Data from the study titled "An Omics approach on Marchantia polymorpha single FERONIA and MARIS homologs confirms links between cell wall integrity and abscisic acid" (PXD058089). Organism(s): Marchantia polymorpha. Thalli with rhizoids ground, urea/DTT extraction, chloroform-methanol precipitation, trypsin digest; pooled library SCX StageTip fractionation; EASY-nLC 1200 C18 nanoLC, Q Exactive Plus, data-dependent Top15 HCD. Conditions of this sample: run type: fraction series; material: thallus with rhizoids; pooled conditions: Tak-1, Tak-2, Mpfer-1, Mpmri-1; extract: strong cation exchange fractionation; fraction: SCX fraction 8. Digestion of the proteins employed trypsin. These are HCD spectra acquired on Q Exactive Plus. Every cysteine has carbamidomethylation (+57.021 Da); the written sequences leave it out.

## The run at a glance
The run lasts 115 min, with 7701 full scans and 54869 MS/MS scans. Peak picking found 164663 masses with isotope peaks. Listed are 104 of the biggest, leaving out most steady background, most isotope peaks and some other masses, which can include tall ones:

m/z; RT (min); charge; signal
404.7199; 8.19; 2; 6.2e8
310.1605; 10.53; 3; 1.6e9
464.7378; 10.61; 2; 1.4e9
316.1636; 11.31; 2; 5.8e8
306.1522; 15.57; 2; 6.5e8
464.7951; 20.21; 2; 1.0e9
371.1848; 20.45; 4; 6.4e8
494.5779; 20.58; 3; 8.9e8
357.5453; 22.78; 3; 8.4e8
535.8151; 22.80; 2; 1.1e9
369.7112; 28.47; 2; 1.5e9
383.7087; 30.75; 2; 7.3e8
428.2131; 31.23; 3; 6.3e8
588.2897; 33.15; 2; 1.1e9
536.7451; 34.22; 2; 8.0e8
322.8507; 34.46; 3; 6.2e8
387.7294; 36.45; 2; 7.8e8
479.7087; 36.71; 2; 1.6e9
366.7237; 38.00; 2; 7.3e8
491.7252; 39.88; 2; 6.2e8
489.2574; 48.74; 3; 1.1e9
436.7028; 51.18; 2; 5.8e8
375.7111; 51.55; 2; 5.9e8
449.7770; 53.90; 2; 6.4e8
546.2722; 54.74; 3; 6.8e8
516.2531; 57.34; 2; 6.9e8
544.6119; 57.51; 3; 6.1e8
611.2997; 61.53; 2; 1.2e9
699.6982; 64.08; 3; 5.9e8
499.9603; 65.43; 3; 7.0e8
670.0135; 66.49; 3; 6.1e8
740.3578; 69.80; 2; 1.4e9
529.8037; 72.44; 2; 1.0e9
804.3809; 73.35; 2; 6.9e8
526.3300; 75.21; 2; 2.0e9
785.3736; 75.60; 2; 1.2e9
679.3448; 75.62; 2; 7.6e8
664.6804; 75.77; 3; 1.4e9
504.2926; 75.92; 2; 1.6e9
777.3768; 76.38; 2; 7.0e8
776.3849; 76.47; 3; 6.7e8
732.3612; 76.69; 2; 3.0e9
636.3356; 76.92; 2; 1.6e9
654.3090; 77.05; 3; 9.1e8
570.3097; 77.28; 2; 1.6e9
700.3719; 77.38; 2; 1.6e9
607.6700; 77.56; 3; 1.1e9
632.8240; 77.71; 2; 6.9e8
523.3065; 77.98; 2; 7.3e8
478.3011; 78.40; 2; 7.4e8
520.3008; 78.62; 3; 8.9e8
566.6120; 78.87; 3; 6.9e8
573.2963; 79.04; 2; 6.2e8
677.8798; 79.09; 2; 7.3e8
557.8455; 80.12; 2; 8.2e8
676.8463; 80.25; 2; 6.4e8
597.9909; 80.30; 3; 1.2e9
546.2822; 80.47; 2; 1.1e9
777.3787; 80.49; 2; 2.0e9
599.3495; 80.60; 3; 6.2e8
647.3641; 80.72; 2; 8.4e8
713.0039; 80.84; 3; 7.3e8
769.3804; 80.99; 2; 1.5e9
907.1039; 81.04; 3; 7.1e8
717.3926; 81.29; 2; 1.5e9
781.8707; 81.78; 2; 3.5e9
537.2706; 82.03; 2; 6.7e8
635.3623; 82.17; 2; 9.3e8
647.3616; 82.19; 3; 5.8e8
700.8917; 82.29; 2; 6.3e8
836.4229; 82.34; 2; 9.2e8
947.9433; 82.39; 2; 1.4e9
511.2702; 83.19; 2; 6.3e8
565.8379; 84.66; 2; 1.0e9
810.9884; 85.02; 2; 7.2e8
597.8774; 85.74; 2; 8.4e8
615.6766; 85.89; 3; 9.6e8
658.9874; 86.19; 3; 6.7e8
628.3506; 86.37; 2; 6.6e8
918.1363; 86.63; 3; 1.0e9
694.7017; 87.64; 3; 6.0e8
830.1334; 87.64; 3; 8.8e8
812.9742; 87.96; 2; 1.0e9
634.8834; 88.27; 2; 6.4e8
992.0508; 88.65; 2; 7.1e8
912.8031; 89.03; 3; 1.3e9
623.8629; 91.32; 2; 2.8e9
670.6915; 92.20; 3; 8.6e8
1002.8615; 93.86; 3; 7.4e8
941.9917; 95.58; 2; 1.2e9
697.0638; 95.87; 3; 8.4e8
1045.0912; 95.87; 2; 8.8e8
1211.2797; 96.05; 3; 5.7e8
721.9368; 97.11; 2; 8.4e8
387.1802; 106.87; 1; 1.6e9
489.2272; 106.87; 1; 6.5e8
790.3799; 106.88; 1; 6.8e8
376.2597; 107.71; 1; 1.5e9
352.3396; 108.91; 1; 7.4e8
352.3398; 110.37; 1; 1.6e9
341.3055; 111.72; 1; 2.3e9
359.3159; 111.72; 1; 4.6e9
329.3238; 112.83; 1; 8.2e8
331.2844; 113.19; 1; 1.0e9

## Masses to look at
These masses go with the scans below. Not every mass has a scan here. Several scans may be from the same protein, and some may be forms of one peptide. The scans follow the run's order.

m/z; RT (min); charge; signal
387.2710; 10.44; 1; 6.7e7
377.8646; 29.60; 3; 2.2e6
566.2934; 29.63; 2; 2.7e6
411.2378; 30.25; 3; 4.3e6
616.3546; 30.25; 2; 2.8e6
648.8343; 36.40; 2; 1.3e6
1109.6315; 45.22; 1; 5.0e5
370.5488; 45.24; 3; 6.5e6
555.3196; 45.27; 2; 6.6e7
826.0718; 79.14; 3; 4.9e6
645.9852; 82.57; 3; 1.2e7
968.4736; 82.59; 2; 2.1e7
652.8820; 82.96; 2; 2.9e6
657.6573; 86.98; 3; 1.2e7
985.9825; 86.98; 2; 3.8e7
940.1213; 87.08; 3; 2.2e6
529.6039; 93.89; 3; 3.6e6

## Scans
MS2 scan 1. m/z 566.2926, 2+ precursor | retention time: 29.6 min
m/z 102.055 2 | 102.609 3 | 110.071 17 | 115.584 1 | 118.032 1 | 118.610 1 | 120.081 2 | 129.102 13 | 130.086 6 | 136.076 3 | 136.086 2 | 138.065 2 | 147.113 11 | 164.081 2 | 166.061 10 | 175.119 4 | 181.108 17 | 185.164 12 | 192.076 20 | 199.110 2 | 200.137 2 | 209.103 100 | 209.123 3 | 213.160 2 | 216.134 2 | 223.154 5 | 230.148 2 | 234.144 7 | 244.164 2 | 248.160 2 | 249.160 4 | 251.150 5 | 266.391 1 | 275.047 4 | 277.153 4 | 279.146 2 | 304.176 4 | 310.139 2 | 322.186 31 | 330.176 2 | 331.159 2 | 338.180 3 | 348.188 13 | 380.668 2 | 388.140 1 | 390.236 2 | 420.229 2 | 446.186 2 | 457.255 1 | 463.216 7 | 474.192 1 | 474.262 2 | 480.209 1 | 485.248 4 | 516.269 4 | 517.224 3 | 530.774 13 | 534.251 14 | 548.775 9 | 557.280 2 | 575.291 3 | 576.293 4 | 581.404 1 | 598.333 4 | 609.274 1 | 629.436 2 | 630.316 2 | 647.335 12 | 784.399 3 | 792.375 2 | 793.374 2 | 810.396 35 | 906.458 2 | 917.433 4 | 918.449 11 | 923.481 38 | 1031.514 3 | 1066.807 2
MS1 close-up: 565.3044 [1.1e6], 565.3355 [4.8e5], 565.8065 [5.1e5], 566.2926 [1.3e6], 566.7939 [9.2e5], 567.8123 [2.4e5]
Ion assignments: 147.113 = y1, 234.144 = y2, 348.188 = y3, 463.216 = y4, 534.251 = y5, 647.335 = y6, 810.396 = y7, 923.481 = y8, 530.774 = y9(2+), 209.103 = b2, 322.186 = b3, 485.248 = b4, 598.333 = b5, 784.399 = b7, 129.102 = y1-H2O, 130.086 = y1-NH3, 216.134 = y2-H2O, 330.176 = y3-H2O, 331.159 = y3-NH3, 446.186 = y4-NH3, 517.224 = y5-NH3, 793.374 = y7-NH3, 906.458 = y8-NH3, 304.176 = b3-H2O, 181.108 = a2, 457.255 = a4, 223.154 = int(HL-CO), 249.160 = int(LY-CO), 251.150 = int(HL), 277.153 = int(LY), 390.236 = int(LYL), 110.071 = H immonium, 136.076 = Y immonium
Suggested sequence: AHLYLADNSK
Confidence: 0.99
Could also be: -
From: Altered inheritance of mitochondria protein 24, mitochondrial (Mp_7g15440, A0AAF6BZW3)

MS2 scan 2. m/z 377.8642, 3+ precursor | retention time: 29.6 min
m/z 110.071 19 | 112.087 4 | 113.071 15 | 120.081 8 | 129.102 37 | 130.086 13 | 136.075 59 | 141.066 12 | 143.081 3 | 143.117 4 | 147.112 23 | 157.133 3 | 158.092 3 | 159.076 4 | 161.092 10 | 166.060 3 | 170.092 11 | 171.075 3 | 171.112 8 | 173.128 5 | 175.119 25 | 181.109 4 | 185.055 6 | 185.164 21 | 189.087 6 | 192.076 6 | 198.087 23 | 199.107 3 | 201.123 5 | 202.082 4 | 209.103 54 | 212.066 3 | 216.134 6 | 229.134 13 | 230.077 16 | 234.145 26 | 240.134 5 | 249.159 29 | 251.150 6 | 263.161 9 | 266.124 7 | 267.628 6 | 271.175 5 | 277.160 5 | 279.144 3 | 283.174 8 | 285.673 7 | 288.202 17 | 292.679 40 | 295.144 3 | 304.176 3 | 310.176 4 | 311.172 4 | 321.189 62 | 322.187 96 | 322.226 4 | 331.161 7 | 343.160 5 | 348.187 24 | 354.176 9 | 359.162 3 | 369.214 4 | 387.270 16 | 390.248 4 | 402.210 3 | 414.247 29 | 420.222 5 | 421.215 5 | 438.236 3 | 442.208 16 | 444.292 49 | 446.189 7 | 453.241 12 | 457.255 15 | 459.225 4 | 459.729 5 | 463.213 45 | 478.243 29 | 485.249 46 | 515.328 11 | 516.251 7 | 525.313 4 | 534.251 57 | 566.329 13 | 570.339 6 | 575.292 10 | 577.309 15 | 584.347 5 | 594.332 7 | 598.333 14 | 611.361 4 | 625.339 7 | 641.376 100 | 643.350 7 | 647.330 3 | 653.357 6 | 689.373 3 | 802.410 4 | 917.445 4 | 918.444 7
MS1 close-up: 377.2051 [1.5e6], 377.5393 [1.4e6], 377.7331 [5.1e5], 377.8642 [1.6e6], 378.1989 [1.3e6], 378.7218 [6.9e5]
Same neutral mass as scan 1, in a different charge state and at about the same time. Shared peaks include scan 1's b4, b5, y1, y2, y3, y4, y5 and y6.
Ion assignments: 147.112 = y1, 234.145 = y2, 348.187 = y3, 463.213 = y4, 534.251 = y5, 267.628 = y5(2+), 647.330 = y6, 209.103 = b2, 322.187 = b3, 485.249 = b4, 598.333 = b5, 129.102 = y1-H2O, 130.086 = y1-NH3, 216.134 = y2-H2O, 331.161 = y3-NH3, 446.189 = y4-NH3, 453.241 = y8-H2O(2+), 304.176 = b3-H2O, 181.109 = a2, 457.255 = a4, 570.339 = a5, 110.071 = H immonium, 136.075 = Y immonium
Suggested sequence: AHLYLADNSK
Confidence: 0.99
Could also be: -
From: Altered inheritance of mitochondria protein 24, mitochondrial (Mp_7g15440, A0AAF6BZW3)

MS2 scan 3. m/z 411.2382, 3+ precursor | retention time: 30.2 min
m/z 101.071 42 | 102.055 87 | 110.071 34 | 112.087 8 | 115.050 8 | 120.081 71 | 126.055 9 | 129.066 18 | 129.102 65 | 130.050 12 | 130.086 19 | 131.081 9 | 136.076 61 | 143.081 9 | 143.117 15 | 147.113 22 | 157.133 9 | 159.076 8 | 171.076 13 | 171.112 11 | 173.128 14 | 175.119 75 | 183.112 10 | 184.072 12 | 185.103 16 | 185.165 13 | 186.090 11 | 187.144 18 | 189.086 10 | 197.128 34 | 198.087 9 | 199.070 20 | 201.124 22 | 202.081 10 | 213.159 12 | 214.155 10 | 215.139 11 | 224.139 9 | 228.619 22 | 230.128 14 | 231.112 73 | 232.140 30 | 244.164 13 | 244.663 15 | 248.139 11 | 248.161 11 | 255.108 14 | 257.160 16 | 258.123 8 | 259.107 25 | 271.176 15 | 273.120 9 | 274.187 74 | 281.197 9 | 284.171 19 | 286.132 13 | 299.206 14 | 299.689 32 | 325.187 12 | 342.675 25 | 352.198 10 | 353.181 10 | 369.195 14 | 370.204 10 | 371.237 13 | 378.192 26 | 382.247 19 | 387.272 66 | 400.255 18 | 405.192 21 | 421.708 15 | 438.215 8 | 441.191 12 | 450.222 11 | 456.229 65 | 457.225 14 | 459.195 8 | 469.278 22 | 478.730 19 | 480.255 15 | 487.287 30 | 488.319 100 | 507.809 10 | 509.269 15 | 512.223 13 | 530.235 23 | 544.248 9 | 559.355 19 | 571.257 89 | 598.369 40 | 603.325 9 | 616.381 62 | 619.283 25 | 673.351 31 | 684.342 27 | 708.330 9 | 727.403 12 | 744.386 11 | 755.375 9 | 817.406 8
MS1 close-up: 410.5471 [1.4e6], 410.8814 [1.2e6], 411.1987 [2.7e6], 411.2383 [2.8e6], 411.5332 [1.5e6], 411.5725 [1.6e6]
Ion assignments: 175.119 = y1, 274.187 = y2, 387.272 = y3, 488.319 = y4, 244.663 = y4(2+), 559.355 = y5, 616.381 = y6, 299.206 = b3, 400.255 = b4, 487.287 = b5, 673.351 = b7, 744.386 = b8, 257.160 = y2-NH3, 271.176 = y5-H2O(2+), 598.369 = y6-H2O, 299.689 = y6-H2O(2+), 727.403 = y7-H2O, 183.112 = b2-NH3, 281.197 = b3-H2O, 382.247 = b4-H2O, 469.278 = b5-H2O, 102.055 = E immonium, 112.087 = R-NH3 immonium
Suggested sequence: KAVTSEGATLVR
Confidence: 0.99
Could also be: -
From: Altered inheritance of mitochondria protein 24, mitochondrial (Mp_7g15440, A0AAF6BZW3)
Probably mixed in: QFGGSALDSHGR, charge 3, m/z 411.20; its peaks: 232.140 = y2, 456.229 = y4, 571.257 = y5, 684.342 = y6, 755.375 = y7

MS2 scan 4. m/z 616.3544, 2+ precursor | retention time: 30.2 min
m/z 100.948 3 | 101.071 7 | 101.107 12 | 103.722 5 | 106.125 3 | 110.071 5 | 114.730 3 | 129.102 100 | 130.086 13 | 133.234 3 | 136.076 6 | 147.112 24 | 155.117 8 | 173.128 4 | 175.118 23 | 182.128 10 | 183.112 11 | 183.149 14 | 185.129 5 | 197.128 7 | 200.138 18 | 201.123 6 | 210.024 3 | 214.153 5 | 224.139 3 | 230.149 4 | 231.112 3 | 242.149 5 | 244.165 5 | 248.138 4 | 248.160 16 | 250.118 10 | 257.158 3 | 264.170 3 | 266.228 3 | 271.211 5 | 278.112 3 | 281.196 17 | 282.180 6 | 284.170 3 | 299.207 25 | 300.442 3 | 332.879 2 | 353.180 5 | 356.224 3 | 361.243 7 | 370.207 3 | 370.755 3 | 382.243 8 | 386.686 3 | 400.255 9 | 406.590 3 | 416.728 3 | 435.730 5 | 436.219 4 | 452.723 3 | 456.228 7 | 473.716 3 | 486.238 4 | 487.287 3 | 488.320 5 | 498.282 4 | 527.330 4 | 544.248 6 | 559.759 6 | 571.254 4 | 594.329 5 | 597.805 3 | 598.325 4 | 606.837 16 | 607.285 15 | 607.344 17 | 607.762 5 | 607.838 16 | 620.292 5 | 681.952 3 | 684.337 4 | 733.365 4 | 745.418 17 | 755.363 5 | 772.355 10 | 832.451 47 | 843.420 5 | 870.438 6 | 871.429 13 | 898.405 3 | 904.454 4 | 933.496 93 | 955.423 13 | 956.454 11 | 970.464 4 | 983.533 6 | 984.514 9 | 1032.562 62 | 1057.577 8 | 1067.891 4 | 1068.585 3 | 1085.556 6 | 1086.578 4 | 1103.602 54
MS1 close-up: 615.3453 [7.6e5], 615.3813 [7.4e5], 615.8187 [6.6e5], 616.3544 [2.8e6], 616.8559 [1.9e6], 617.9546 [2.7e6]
Same neutral mass as scan 3, in a different charge state and at about the same time. Shared peaks include scan 3's b3, b4, b5, y1 and y4.
Ion assignments: 175.118 = y1, 488.320 = y4, 745.418 = y7, 832.451 = y8, 416.728 = y8(2+), 933.496 = y9, 1032.562 = y10, 1103.602 = y11, 200.138 = b2, 299.207 = b3, 400.255 = b4, 487.287 = b5, 1057.577 = b11, 257.158 = y2-NH3, 1086.578 = y11-NH3, 182.128 = b2-H2O, 183.112 = b2-NH3, 281.196 = b3-H2O, 282.180 = b3-NH3, 382.243 = b4-H2O, 598.325 = b6-H2O, 101.107 = a1, 271.211 = a3, 607.344 = p-H2O(2+), 607.838 = p-NH3(2+), 173.128 = int(VT-CO), 201.123 = int(VT)
Suggested sequence: KAVTSEGATLVR
Confidence: 0.99
Could also be: -
From: Altered inheritance of mitochondria protein 24, mitochondrial (Mp_7g15440, A0AAF6BZW3)

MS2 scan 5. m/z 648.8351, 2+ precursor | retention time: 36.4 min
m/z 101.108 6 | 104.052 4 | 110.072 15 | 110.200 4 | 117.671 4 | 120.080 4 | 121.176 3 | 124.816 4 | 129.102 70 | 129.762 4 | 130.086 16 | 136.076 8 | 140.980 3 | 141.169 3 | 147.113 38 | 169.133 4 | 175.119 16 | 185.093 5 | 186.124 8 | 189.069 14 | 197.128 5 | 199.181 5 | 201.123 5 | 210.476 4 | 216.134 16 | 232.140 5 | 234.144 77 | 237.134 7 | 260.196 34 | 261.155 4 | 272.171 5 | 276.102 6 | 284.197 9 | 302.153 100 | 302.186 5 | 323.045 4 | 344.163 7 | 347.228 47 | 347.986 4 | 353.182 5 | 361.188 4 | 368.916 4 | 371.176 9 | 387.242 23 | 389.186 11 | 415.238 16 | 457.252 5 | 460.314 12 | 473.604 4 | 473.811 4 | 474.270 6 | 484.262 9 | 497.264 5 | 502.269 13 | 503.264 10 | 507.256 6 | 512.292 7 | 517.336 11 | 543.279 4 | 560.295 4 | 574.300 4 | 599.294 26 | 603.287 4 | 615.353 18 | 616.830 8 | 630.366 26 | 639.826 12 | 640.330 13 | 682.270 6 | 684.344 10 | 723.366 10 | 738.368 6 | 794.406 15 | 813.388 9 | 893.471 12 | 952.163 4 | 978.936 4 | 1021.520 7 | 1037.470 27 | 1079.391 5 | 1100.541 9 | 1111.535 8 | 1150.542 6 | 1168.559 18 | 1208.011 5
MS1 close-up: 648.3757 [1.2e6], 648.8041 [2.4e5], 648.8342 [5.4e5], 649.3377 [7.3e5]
Ion assignments: 147.113 = y1, 260.196 = y2, 723.366 = y6, 794.406 = y7, 893.471 = y8, 1111.535 = y10, 1168.559 = y11, 186.124 = b2, 503.264 = b5, 574.300 = b6, 1037.470 = b10, 1150.542 = b11, 129.102 = y1-H2O, 130.086 = y1-NH3, 543.279 = y5-NH3, 353.182 = y6-H2O(2+), 101.108 = a1, 639.826 = p-H2O(2+), 276.102 = int(GSM), 302.153 = int(MVA), 389.186 = int(SMVA), 104.052 = M immonium, 136.076 = Y immonium, 640.330 = p-H2O(2+) M+1
Suggested sequence: KGSMVAYQGDIK
Confidence: 0.99
Could also be: -
From: Altered inheritance of mitochondria protein 24, mitochondrial (Mp_7g15440, A0AAF6BZW3)

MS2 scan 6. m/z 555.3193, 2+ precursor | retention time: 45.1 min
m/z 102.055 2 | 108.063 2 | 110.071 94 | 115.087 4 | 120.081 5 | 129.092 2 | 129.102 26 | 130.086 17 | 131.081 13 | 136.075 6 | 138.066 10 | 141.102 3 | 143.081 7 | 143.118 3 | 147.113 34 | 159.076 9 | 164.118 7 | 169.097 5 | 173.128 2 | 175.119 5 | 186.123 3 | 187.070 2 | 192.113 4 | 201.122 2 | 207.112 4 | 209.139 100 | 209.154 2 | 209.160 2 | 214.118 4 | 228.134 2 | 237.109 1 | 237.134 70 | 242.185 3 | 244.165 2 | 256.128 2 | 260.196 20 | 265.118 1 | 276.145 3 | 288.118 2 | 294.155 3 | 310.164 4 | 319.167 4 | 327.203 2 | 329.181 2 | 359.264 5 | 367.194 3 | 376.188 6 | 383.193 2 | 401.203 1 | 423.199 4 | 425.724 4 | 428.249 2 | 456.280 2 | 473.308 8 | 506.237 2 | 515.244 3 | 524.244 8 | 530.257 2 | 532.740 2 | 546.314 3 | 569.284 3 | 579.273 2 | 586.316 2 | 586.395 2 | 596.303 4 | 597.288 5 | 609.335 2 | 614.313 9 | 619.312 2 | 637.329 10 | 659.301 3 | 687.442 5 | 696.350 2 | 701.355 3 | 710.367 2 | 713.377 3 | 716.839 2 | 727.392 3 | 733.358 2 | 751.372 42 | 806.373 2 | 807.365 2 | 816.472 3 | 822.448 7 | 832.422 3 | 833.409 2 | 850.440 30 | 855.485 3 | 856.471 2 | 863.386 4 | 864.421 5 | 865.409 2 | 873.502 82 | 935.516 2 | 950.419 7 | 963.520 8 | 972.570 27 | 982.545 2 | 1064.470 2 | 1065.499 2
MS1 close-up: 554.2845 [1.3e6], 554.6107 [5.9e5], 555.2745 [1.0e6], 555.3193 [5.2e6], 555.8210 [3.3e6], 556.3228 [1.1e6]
Ion assignments: 147.113 = y1, 260.196 = y2, 359.264 = y3, 473.308 = y4, 586.395 = y5, 687.442 = y6, 816.472 = y7, 873.502 = y8, 972.570 = y9, 237.134 = b2, 294.155 = b3, 423.199 = b4, 524.244 = b5, 637.329 = b6, 319.167 = b6(2+), 751.372 = b7, 376.188 = b7(2+), 850.440 = b8, 425.724 = b8(2+), 963.520 = b9, 129.102 = y1-H2O, 130.086 = y1-NH3, 242.185 = y2-H2O, 456.280 = y4-NH3, 855.485 = y8-H2O, 856.471 = y8-NH3, 428.249 = y8-H2O(2+), 276.145 = b3-H2O, 506.237 = b5-H2O, 619.312 = b6-H2O, 310.164 = b6-H2O(2+), 733.358 = b7-H2O, 832.422 = b8-H2O, 833.409 = b8-NH3, 209.139 = a2, 609.335 = a6, 822.448 = a8, 546.314 = p-H2O(2+), 159.076 = int(GE-CO), 186.123 = int(NV-CO), 187.070 = int(GE), 214.118 = int(NV), 228.134 = int(LN), 288.118 = int(GET), 327.203 = int(LNV), 329.181 = int(TLN), 401.203 = int(GETL), 102.055 = E immonium, 110.071 = H immonium
Suggested sequence: HVGETLNVLK
Confidence: 0.99
Could also be: -
From: thioredoxin-dependent peroxiredoxin (AXG93_4368s2330, A0A176VZF9)

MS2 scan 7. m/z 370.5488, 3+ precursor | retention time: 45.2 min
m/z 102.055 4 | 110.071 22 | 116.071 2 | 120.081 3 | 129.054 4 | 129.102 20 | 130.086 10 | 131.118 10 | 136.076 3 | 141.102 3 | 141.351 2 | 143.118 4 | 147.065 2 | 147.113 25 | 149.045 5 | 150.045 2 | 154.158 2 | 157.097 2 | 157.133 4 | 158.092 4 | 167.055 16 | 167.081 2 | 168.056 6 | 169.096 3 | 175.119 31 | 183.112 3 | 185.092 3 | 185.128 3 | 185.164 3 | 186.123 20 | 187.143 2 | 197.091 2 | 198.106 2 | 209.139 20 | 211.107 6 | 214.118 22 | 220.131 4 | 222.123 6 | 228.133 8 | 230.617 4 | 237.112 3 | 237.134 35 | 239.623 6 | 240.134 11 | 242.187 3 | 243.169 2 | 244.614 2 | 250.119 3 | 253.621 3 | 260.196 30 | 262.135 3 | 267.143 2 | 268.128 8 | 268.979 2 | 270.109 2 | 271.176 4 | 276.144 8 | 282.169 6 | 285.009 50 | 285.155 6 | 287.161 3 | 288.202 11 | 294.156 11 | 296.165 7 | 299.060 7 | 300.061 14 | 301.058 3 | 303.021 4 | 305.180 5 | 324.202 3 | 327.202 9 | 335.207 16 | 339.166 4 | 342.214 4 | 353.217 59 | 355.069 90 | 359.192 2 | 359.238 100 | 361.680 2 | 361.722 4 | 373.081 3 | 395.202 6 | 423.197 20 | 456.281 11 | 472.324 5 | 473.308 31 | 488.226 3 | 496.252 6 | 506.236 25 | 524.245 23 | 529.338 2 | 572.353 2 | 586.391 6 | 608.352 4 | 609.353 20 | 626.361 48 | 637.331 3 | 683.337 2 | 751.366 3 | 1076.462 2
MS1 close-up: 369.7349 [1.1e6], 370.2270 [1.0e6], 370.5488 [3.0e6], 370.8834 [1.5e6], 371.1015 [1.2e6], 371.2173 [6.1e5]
Same neutral mass as scan 6, in a different charge state and at about the same time. Shared peaks include scan 6's b4, b5, b6, b7, y1, y2, y4 and y5.
Ion assignments: 147.113 = y1, 260.196 = y2, 473.308 = y4, 586.391 = y5, 237.134 = b2, 294.156 = b3, 423.197 = b4, 524.245 = b5, 637.331 = b6, 751.366 = b7, 129.102 = y1-H2O, 130.086 = y1-NH3, 242.187 = y2-H2O, 243.169 = y2-NH3, 456.281 = y4-NH3, 276.144 = b3-H2O, 506.236 = b5-H2O, 253.621 = b5-H2O(2+), 209.139 = a2, 395.202 = a4, 496.252 = a5, 327.202 = int(LNV), 102.055 = E immonium, 110.071 = H immonium
Suggested sequence: HVGETLNVLK
Confidence: 0.99
Could also be: -
From: thioredoxin-dependent peroxiredoxin (AXG93_4368s2330, A0A176VZF9)

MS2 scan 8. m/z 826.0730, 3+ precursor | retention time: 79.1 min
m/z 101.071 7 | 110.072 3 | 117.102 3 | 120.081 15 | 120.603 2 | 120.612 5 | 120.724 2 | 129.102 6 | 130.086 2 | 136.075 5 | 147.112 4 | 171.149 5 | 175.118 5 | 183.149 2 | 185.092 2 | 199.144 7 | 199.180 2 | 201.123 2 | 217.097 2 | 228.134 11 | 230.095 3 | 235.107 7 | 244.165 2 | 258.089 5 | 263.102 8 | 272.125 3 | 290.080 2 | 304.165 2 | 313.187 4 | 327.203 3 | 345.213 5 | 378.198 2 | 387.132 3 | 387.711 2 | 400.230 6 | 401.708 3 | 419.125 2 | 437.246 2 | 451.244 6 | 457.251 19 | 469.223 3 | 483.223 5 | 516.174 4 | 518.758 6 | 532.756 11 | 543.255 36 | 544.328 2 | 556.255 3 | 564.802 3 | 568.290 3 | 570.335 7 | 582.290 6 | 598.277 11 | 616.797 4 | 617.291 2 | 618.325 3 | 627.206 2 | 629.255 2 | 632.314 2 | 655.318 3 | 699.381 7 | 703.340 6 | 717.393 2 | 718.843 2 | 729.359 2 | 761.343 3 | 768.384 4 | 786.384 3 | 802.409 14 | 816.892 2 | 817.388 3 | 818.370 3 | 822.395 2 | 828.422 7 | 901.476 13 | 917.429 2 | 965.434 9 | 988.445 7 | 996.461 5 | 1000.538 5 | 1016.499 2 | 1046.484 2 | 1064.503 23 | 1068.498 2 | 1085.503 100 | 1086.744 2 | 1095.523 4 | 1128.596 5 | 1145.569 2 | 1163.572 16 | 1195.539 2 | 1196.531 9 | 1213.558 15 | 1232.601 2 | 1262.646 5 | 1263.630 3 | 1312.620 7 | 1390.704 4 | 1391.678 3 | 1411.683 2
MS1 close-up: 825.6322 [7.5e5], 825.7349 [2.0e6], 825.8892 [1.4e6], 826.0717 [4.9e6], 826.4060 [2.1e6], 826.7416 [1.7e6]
Ion assignments: 175.118 = y1, 400.230 = y3, 457.251 = y4, 570.335 = y5, 699.381 = y6, 828.422 = y7, 988.445 = y8, 1085.503 = y9, 543.255 = y9(2+), 1213.558 = y10, 1312.620 = y11, 1411.683 = y12, 263.102 = b2, 761.343 = b7, 818.370 = b8, 965.434 = b9, 483.223 = b9(2+), 1064.503 = b10, 532.756 = b10(2+), 1163.572 = b11, 582.290 = b11(2+), 1262.646 = b12, 1390.704 = b13, 1195.539 = y10-H2O, 1196.531 = y10-NH3, 598.277 = y10-H2O(2+), 1046.484 = b10-H2O, 1145.569 = b11-H2O, 235.107 = a2, 171.149 = int(VV-CO), 185.092 = int(PS), 199.144 = int(VV), 228.134 = int(VQ), 230.095 = int(PC-CO), 258.089 = int(PC), 290.080 = int(CE), 304.165 = int(GFV), 313.187 = int(PSK), 327.203 = int(VVQ), 387.132 = int(PCE), 419.125 = int(CEE), 516.174 = int(PCEE), 629.255 = int(PCEEI), 101.071 = Q immonium, 120.081 = F immonium
Suggested sequence: FDPSKGEGFVVVQPCEEIGPQR picked at isotope +1
Confidence: 0.99
Could also be: -
From: Altered inheritance of mitochondria protein 24, mitochondrial (Mp_7g15440, A0AAF6BZW3)

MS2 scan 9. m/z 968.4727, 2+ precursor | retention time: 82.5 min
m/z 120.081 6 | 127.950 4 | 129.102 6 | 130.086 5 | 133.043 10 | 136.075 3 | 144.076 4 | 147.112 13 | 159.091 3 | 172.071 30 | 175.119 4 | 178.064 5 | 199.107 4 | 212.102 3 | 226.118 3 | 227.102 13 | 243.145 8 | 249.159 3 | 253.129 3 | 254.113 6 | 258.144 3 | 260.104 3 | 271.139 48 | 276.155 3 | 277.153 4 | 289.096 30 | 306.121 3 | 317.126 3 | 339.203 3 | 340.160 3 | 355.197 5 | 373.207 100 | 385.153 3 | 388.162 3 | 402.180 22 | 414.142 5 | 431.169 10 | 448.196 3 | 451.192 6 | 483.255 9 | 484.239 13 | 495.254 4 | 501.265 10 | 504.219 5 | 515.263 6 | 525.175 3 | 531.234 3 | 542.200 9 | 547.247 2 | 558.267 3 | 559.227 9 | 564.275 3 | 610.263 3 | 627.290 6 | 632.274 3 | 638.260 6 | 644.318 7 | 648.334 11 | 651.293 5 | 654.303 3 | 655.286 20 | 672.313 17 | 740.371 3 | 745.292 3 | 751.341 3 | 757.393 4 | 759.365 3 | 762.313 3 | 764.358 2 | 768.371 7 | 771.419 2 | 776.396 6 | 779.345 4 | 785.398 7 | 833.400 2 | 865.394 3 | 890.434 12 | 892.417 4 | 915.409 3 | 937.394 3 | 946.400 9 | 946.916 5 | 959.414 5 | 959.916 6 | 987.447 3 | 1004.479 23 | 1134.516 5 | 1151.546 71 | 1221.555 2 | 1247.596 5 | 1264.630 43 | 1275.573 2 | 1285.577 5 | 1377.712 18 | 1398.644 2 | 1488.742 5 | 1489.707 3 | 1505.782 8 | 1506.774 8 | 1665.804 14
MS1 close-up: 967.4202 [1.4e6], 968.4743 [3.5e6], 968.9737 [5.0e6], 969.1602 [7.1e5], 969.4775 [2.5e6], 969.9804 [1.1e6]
Ion assignments: 147.112 = y1, 276.155 = y2, 373.207 = y3, 501.265 = y4, 648.334 = y5, 776.396 = y6, 890.434 = y7, 1004.479 = y8, 1151.546 = y9, 1264.630 = y10, 1377.712 = y11, 1505.782 = y12, 1665.804 = y13, 833.400 = y13(2+), 172.071 = b2, 271.139 = b3, 431.169 = b4, 559.227 = b5, 672.313 = b6, 785.398 = b7, 129.102 = y1-H2O, 130.086 = y1-NH3, 258.144 = y2-H2O, 355.197 = y3-H2O, 483.255 = y4-H2O, 484.239 = y4-NH3, 759.365 = y6-NH3, 987.447 = y8-NH3, 1134.516 = y9-NH3, 1247.596 = y10-NH3, 1488.742 = y12-NH3, 253.129 = b3-H2O, 254.113 = b3-NH3, 414.142 = b4-NH3, 542.200 = b5-NH3, 654.303 = b6-H2O, 655.286 = b6-NH3, 768.371 = b7-NH3, 144.076 = a2, 243.145 = a3, 531.234 = a5, 644.318 = a6, 199.107 = int(PE-CO), 226.118 = int(QP), 227.102 = int(PE), 260.104 = int(VC), 289.096 = int(CQ), 317.126 = int(GVC), 388.162 = int(VCQ), 402.180 = int(CQL), 504.219 = int(FNNQ), 515.263 = int(CQLI), 120.081 = F immonium, 133.043 = C(cam) immonium, 1506.774 = y12 M+1
Suggested sequence: NGVCQLIFNNQFQPEK
Confidence: 0.99
Could also be: -
From: thioredoxin-dependent peroxiredoxin (AXG93_4368s2330, A0A176VZF9)

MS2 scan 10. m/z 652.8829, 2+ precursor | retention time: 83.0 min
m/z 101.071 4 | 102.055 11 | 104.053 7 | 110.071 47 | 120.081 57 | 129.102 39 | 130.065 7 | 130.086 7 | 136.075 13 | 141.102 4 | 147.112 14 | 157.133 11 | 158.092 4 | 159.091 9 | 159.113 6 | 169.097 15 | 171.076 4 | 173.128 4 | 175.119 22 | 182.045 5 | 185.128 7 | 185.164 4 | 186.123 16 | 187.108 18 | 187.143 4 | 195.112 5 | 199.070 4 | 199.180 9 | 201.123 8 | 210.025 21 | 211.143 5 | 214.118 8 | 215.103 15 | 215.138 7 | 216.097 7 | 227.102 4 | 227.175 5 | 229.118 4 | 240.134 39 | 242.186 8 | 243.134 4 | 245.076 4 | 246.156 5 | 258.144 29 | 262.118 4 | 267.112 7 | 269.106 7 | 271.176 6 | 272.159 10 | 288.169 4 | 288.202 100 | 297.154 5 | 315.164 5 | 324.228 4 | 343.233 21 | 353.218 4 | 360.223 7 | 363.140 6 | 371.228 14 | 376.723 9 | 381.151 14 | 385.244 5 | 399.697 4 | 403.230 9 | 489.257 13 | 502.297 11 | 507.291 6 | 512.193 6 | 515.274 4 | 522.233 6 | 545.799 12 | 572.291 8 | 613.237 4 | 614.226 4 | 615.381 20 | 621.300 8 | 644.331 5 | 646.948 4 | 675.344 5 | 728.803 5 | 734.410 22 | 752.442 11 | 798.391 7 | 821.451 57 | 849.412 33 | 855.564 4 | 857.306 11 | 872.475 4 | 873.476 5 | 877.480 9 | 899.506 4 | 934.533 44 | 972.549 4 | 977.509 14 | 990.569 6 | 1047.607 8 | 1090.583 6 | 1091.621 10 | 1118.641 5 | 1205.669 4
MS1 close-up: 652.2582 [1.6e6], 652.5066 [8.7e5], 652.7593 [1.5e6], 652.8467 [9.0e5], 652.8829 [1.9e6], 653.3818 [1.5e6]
Ion assignments: 147.112 = y1, 360.223 = y3, 507.291 = y4, 734.410 = y7, 821.451 = y8, 934.533 = y9, 1047.607 = y10, 187.108 = b2, 258.144 = b3, 371.228 = b4, 129.102 = y1-H2O, 130.086 = y1-NH3, 169.097 = b2-H2O, 240.134 = b3-H2O, 353.218 = b4-H2O, 159.113 = a2, 343.233 = a4, 272.159 = int(SAI), 315.164 = int(ISGG), 385.244 = int(SAII), 120.081 = F immonium
Suggested sequence: VSAIISGGLFNVK
Confidence: 0.99
Could also be: -
From: Altered inheritance of mitochondria protein 24, mitochondrial (Mp_7g15440, A0AAF6BZW3)

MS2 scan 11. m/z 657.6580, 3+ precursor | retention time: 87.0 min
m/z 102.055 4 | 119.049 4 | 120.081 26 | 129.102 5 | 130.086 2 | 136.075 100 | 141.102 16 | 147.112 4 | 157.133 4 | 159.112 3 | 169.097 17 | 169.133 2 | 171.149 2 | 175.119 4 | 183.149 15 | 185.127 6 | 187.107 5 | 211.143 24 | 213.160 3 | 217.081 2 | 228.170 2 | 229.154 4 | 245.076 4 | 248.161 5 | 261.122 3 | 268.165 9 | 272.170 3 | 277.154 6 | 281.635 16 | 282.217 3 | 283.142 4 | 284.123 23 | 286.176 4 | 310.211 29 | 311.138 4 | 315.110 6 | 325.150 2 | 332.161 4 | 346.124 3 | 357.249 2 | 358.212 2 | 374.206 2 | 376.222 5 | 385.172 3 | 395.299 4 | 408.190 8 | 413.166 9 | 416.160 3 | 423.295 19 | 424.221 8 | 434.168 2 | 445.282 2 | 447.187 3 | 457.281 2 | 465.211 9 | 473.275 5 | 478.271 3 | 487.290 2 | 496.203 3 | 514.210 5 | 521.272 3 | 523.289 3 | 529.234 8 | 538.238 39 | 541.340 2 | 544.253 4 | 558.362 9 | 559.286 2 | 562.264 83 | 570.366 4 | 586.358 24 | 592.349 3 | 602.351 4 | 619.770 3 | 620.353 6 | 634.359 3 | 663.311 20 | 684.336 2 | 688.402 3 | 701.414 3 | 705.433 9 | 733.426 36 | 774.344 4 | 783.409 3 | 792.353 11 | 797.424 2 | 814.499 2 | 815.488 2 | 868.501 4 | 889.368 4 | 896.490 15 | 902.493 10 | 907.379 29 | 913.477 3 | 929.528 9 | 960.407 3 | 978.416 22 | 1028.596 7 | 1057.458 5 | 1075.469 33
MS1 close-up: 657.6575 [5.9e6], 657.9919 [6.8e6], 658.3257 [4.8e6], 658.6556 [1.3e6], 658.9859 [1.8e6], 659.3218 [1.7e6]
Ion assignments: 147.112 = y1, 248.161 = y2, 408.190 = y3, 465.211 = y4, 562.264 = y5, 281.635 = y5(2+), 663.311 = y6, 332.161 = y6(2+), 792.353 = y7, 907.379 = y8, 978.416 = y9, 1075.469 = y10, 538.238 = y10(2+), 619.770 = y11(2+), 211.143 = b2, 310.211 = b3, 423.295 = b4, 586.358 = b5, 733.426 = b6, 896.490 = b7, 129.102 = y1-H2O, 130.086 = y1-NH3, 544.253 = y5-H2O, 774.344 = y7-H2O, 889.368 = y8-H2O, 960.407 = y9-H2O, 1057.458 = y10-H2O, 529.234 = y10-H2O(2+), 183.149 = a2, 282.217 = a3, 395.299 = a4, 558.362 = a5, 705.433 = a6, 141.102 = int(PA-CO), 169.097 = int(PA), 213.160 = int(LV), 217.081 = int(DE-CO), 245.076 = int(DE), 261.122 = int(YP), 277.154 = int(LY), 283.142 = int(YF-CO), 284.123 = int(PAD), 311.138 = int(YF), 315.110 = int(PGC), 346.124 = int(DET), 376.222 = int(VLY), 385.172 = int(ETPG), 413.166 = int(PADE), 416.160 = int(TPGC), 424.221 = int(LYF), 447.187 = int(YPAD), 514.210 = int(PADET), 523.289 = int(VLYF), 102.055 = E immonium, 120.081 = F immonium, 136.075 = Y immonium
Suggested sequence: PLVLYFYPADETPGCTK
Confidence: 0.99
Could also be: -
From: thioredoxin-dependent peroxiredoxin (AXG93_4368s2330, A0A176VZF9)

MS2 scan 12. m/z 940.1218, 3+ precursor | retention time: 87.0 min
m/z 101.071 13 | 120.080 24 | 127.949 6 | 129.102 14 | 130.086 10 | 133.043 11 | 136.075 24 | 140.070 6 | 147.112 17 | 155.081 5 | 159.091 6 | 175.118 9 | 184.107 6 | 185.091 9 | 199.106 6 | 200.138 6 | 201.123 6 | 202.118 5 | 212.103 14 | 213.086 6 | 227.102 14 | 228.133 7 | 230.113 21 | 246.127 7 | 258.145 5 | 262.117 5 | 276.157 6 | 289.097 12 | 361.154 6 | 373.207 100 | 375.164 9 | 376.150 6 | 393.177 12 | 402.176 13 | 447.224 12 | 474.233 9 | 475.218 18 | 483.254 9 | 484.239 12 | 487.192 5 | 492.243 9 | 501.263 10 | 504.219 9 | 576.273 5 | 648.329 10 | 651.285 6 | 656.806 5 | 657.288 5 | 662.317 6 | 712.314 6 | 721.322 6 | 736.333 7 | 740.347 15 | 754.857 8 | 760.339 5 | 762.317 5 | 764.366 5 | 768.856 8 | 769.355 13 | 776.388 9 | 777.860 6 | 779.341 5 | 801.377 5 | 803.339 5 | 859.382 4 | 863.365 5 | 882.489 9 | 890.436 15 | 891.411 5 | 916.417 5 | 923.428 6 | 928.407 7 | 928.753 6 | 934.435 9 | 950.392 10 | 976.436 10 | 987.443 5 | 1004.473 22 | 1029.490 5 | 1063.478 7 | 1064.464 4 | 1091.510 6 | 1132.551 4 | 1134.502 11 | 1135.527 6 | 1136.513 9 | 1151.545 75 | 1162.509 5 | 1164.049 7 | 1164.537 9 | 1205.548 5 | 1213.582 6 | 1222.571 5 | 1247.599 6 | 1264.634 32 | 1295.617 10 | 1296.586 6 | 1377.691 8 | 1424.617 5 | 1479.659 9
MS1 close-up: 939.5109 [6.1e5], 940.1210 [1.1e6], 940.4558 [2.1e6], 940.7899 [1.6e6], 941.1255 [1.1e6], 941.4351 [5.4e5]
Relative to scan 9, this peptide measures about 882.41 Da heavier. Shared peaks include that scan's y4, y5, y6, y7, y8, y9, y10 and y11.
Ion assignments: 147.112 = y1, 276.157 = y2, 373.207 = y3, 501.263 = y4, 648.329 = y5, 776.388 = y6, 890.436 = y7, 1004.473 = y8, 1151.545 = y9, 576.273 = y9(2+), 1264.634 = y10, 1377.691 = y11, 1164.049 = y19(2+), 1213.582 = y20(2+), 230.113 = b2, 393.177 = b3, 492.243 = b4, 657.288 = b11(2+), 721.322 = b12(2+), 777.860 = b13(2+), 129.102 = y1-H2O, 130.086 = y1-NH3, 258.145 = y2-H2O, 483.254 = y4-H2O, 484.239 = y4-NH3, 987.443 = y8-NH3, 1134.502 = y9-NH3, 1247.599 = y10-NH3, 212.103 = b2-H2O, 213.086 = b2-NH3, 375.164 = b3-H2O, 376.150 = b3-NH3, 474.233 = b4-H2O, 475.218 = b4-NH3, 736.333 = b6-H2O, 1135.527 = b10-H2O, 1136.513 = b10-NH3, 1424.617 = b12-NH3, 712.314 = b12-H2O(2+), 768.856 = b13-H2O(2+), 769.355 = b13-NH3(2+), 101.071 = a1, 202.118 = a2, 934.435 = p-NH3(3+), 199.106 = int(PE-CO), 227.102 = int(PE), 262.117 = int(FN), 289.097 = int(CQ), 402.176 = int(CQL), 504.219 = int(FNNQ), 120.080 = F immonium, 133.043 = C(cam) immonium, 136.075 = Y immonium
Suggested sequence: QTYVFDKN(+0.98)GVCQLIFNNQFQPEK
Confidence: 0.98
Could also be: -
From: thioredoxin-dependent peroxiredoxin (AXG93_4368s2330, A0A176VZF9)

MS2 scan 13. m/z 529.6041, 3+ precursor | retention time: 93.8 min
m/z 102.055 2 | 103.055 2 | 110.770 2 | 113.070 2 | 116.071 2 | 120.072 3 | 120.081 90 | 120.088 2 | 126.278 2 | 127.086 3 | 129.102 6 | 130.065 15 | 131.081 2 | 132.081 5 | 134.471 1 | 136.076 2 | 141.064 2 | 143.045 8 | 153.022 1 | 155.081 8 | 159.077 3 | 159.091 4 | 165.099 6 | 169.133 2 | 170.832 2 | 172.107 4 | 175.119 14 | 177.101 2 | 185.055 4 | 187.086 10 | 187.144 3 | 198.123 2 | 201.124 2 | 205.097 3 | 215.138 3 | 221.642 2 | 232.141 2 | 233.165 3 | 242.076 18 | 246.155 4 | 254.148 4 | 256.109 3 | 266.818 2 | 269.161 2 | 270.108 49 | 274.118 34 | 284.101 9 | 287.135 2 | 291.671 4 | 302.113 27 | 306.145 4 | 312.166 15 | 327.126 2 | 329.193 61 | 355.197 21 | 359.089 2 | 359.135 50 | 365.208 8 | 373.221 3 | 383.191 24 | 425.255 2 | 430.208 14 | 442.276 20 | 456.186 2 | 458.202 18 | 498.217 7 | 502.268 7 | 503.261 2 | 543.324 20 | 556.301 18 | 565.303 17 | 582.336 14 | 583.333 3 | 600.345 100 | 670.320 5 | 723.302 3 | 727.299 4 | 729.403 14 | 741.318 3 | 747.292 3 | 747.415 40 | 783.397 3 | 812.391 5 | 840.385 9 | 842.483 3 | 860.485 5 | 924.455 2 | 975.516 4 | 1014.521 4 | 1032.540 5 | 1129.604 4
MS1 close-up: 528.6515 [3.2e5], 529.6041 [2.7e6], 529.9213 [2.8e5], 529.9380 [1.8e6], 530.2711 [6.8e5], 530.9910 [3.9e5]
Ion assignments: 175.119 = y1, 232.141 = y2, 329.193 = y3, 165.099 = y3(2+), 442.276 = y4, 221.642 = y4(2+), 543.324 = y5, 600.345 = y6, 747.415 = y7, 860.485 = y8, 975.516 = y9, 1032.540 = y10, 1129.604 = y11, 565.303 = y11(2+), 302.113 = b2, 359.135 = b3, 458.202 = b4, 727.299 = b7, 840.385 = b8, 312.166 = y3-NH3, 425.255 = y4-NH3, 582.336 = y6-H2O, 291.671 = y6-H2O(2+), 729.403 = y7-H2O, 365.208 = y7-H2O(2+), 842.483 = y8-H2O, 1014.521 = y10-H2O, 556.301 = y11-H2O(2+), 284.101 = b2-H2O, 274.118 = a2, 430.208 = a4, 812.391 = a8, 127.086 = int(PG-CO), 131.081 = int(GT-CO), 141.064 = int(GT-H2O), 155.081 = int(PG), 159.077 = int(GT), 177.101 = int(FG-CO), 187.144 = int(TL-CO), 205.097 = int(FG), 215.138 = int(TL), 254.148 = int(GVP), 270.108 = int(PGD), 306.145 = int(FGT), 383.191 = int(PGDL), 120.081 = F immonium, 159.091 = W immonium
Suggested sequence: DWGVPGDLFGTLPGR
Confidence: 0.99
Could also be: -
From: thioredoxin-dependent peroxiredoxin (AXG93_4368s2330, A0A176VZF9)

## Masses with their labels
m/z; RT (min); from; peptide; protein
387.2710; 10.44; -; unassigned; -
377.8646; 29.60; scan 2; AHLYLADNSK; Altered inheritance of mitochondria protein 24, mitochondrial (A0AAF6BZW3)
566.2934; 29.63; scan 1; AHLYLADNSK; Altered inheritance of mitochondria protein 24, mitochondrial (A0AAF6BZW3)
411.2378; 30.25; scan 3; KAVTSEGATLVR; Altered inheritance of mitochondria protein 24, mitochondrial (A0AAF6BZW3)
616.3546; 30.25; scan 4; KAVTSEGATLVR; Altered inheritance of mitochondria protein 24, mitochondrial (A0AAF6BZW3)
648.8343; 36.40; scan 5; KGSMVAYQGDIK; Altered inheritance of mitochondria protein 24, mitochondrial (A0AAF6BZW3)
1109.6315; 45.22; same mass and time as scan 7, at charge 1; HVGETLNVLK; thioredoxin-dependent peroxiredoxin (A0A176VZF9)
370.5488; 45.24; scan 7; HVGETLNVLK; thioredoxin-dependent peroxiredoxin (A0A176VZF9)
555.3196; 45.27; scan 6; HVGETLNVLK; thioredoxin-dependent peroxiredoxin (A0A176VZF9)
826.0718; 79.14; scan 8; FDPSKGEGFVVVQPCEEIGPQR picked at isotope +1; Altered inheritance of mitochondria protein 24, mitochondrial (A0AAF6BZW3)
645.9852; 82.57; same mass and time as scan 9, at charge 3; NGVCQLIFNNQFQPEK; thioredoxin-dependent peroxiredoxin (A0A176VZF9)
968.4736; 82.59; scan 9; NGVCQLIFNNQFQPEK; thioredoxin-dependent peroxiredoxin (A0A176VZF9)
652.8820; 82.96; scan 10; VSAIISGGLFNVK; Altered inheritance of mitochondria protein 24, mitochondrial (A0AAF6BZW3)
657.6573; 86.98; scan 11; PLVLYFYPADETPGCTK; thioredoxin-dependent peroxiredoxin (A0A176VZF9)
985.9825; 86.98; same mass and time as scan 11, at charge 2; PLVLYFYPADETPGCTK; thioredoxin-dependent peroxiredoxin (A0A176VZF9)
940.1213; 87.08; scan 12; QTYVFDKN(+0.98)GVCQLIFNNQFQPEK; thioredoxin-dependent peroxiredoxin (A0A176VZF9)
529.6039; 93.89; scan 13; DWGVPGDLFGTLPGR; thioredoxin-dependent peroxiredoxin (A0A176VZF9)

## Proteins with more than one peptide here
- Scans 1, 2, 3, 4, 5, 8 and 10: 5 peptides of Altered inheritance of mitochondria protein 24, mitochondrial (Mp_7g15440, A0AAF6BZW3). These scans cover residues 107-118, 135-146, 158-167, 203-215 and 282-303 of its 304 residues.
- Scans 6, 7, 9, 11, 12 and 13: 5 peptides of thioredoxin-dependent peroxiredoxin (AXG93_4368s2330, A0A176VZF9). These scans cover residues 97-113 and 167-214 of its 216 residues.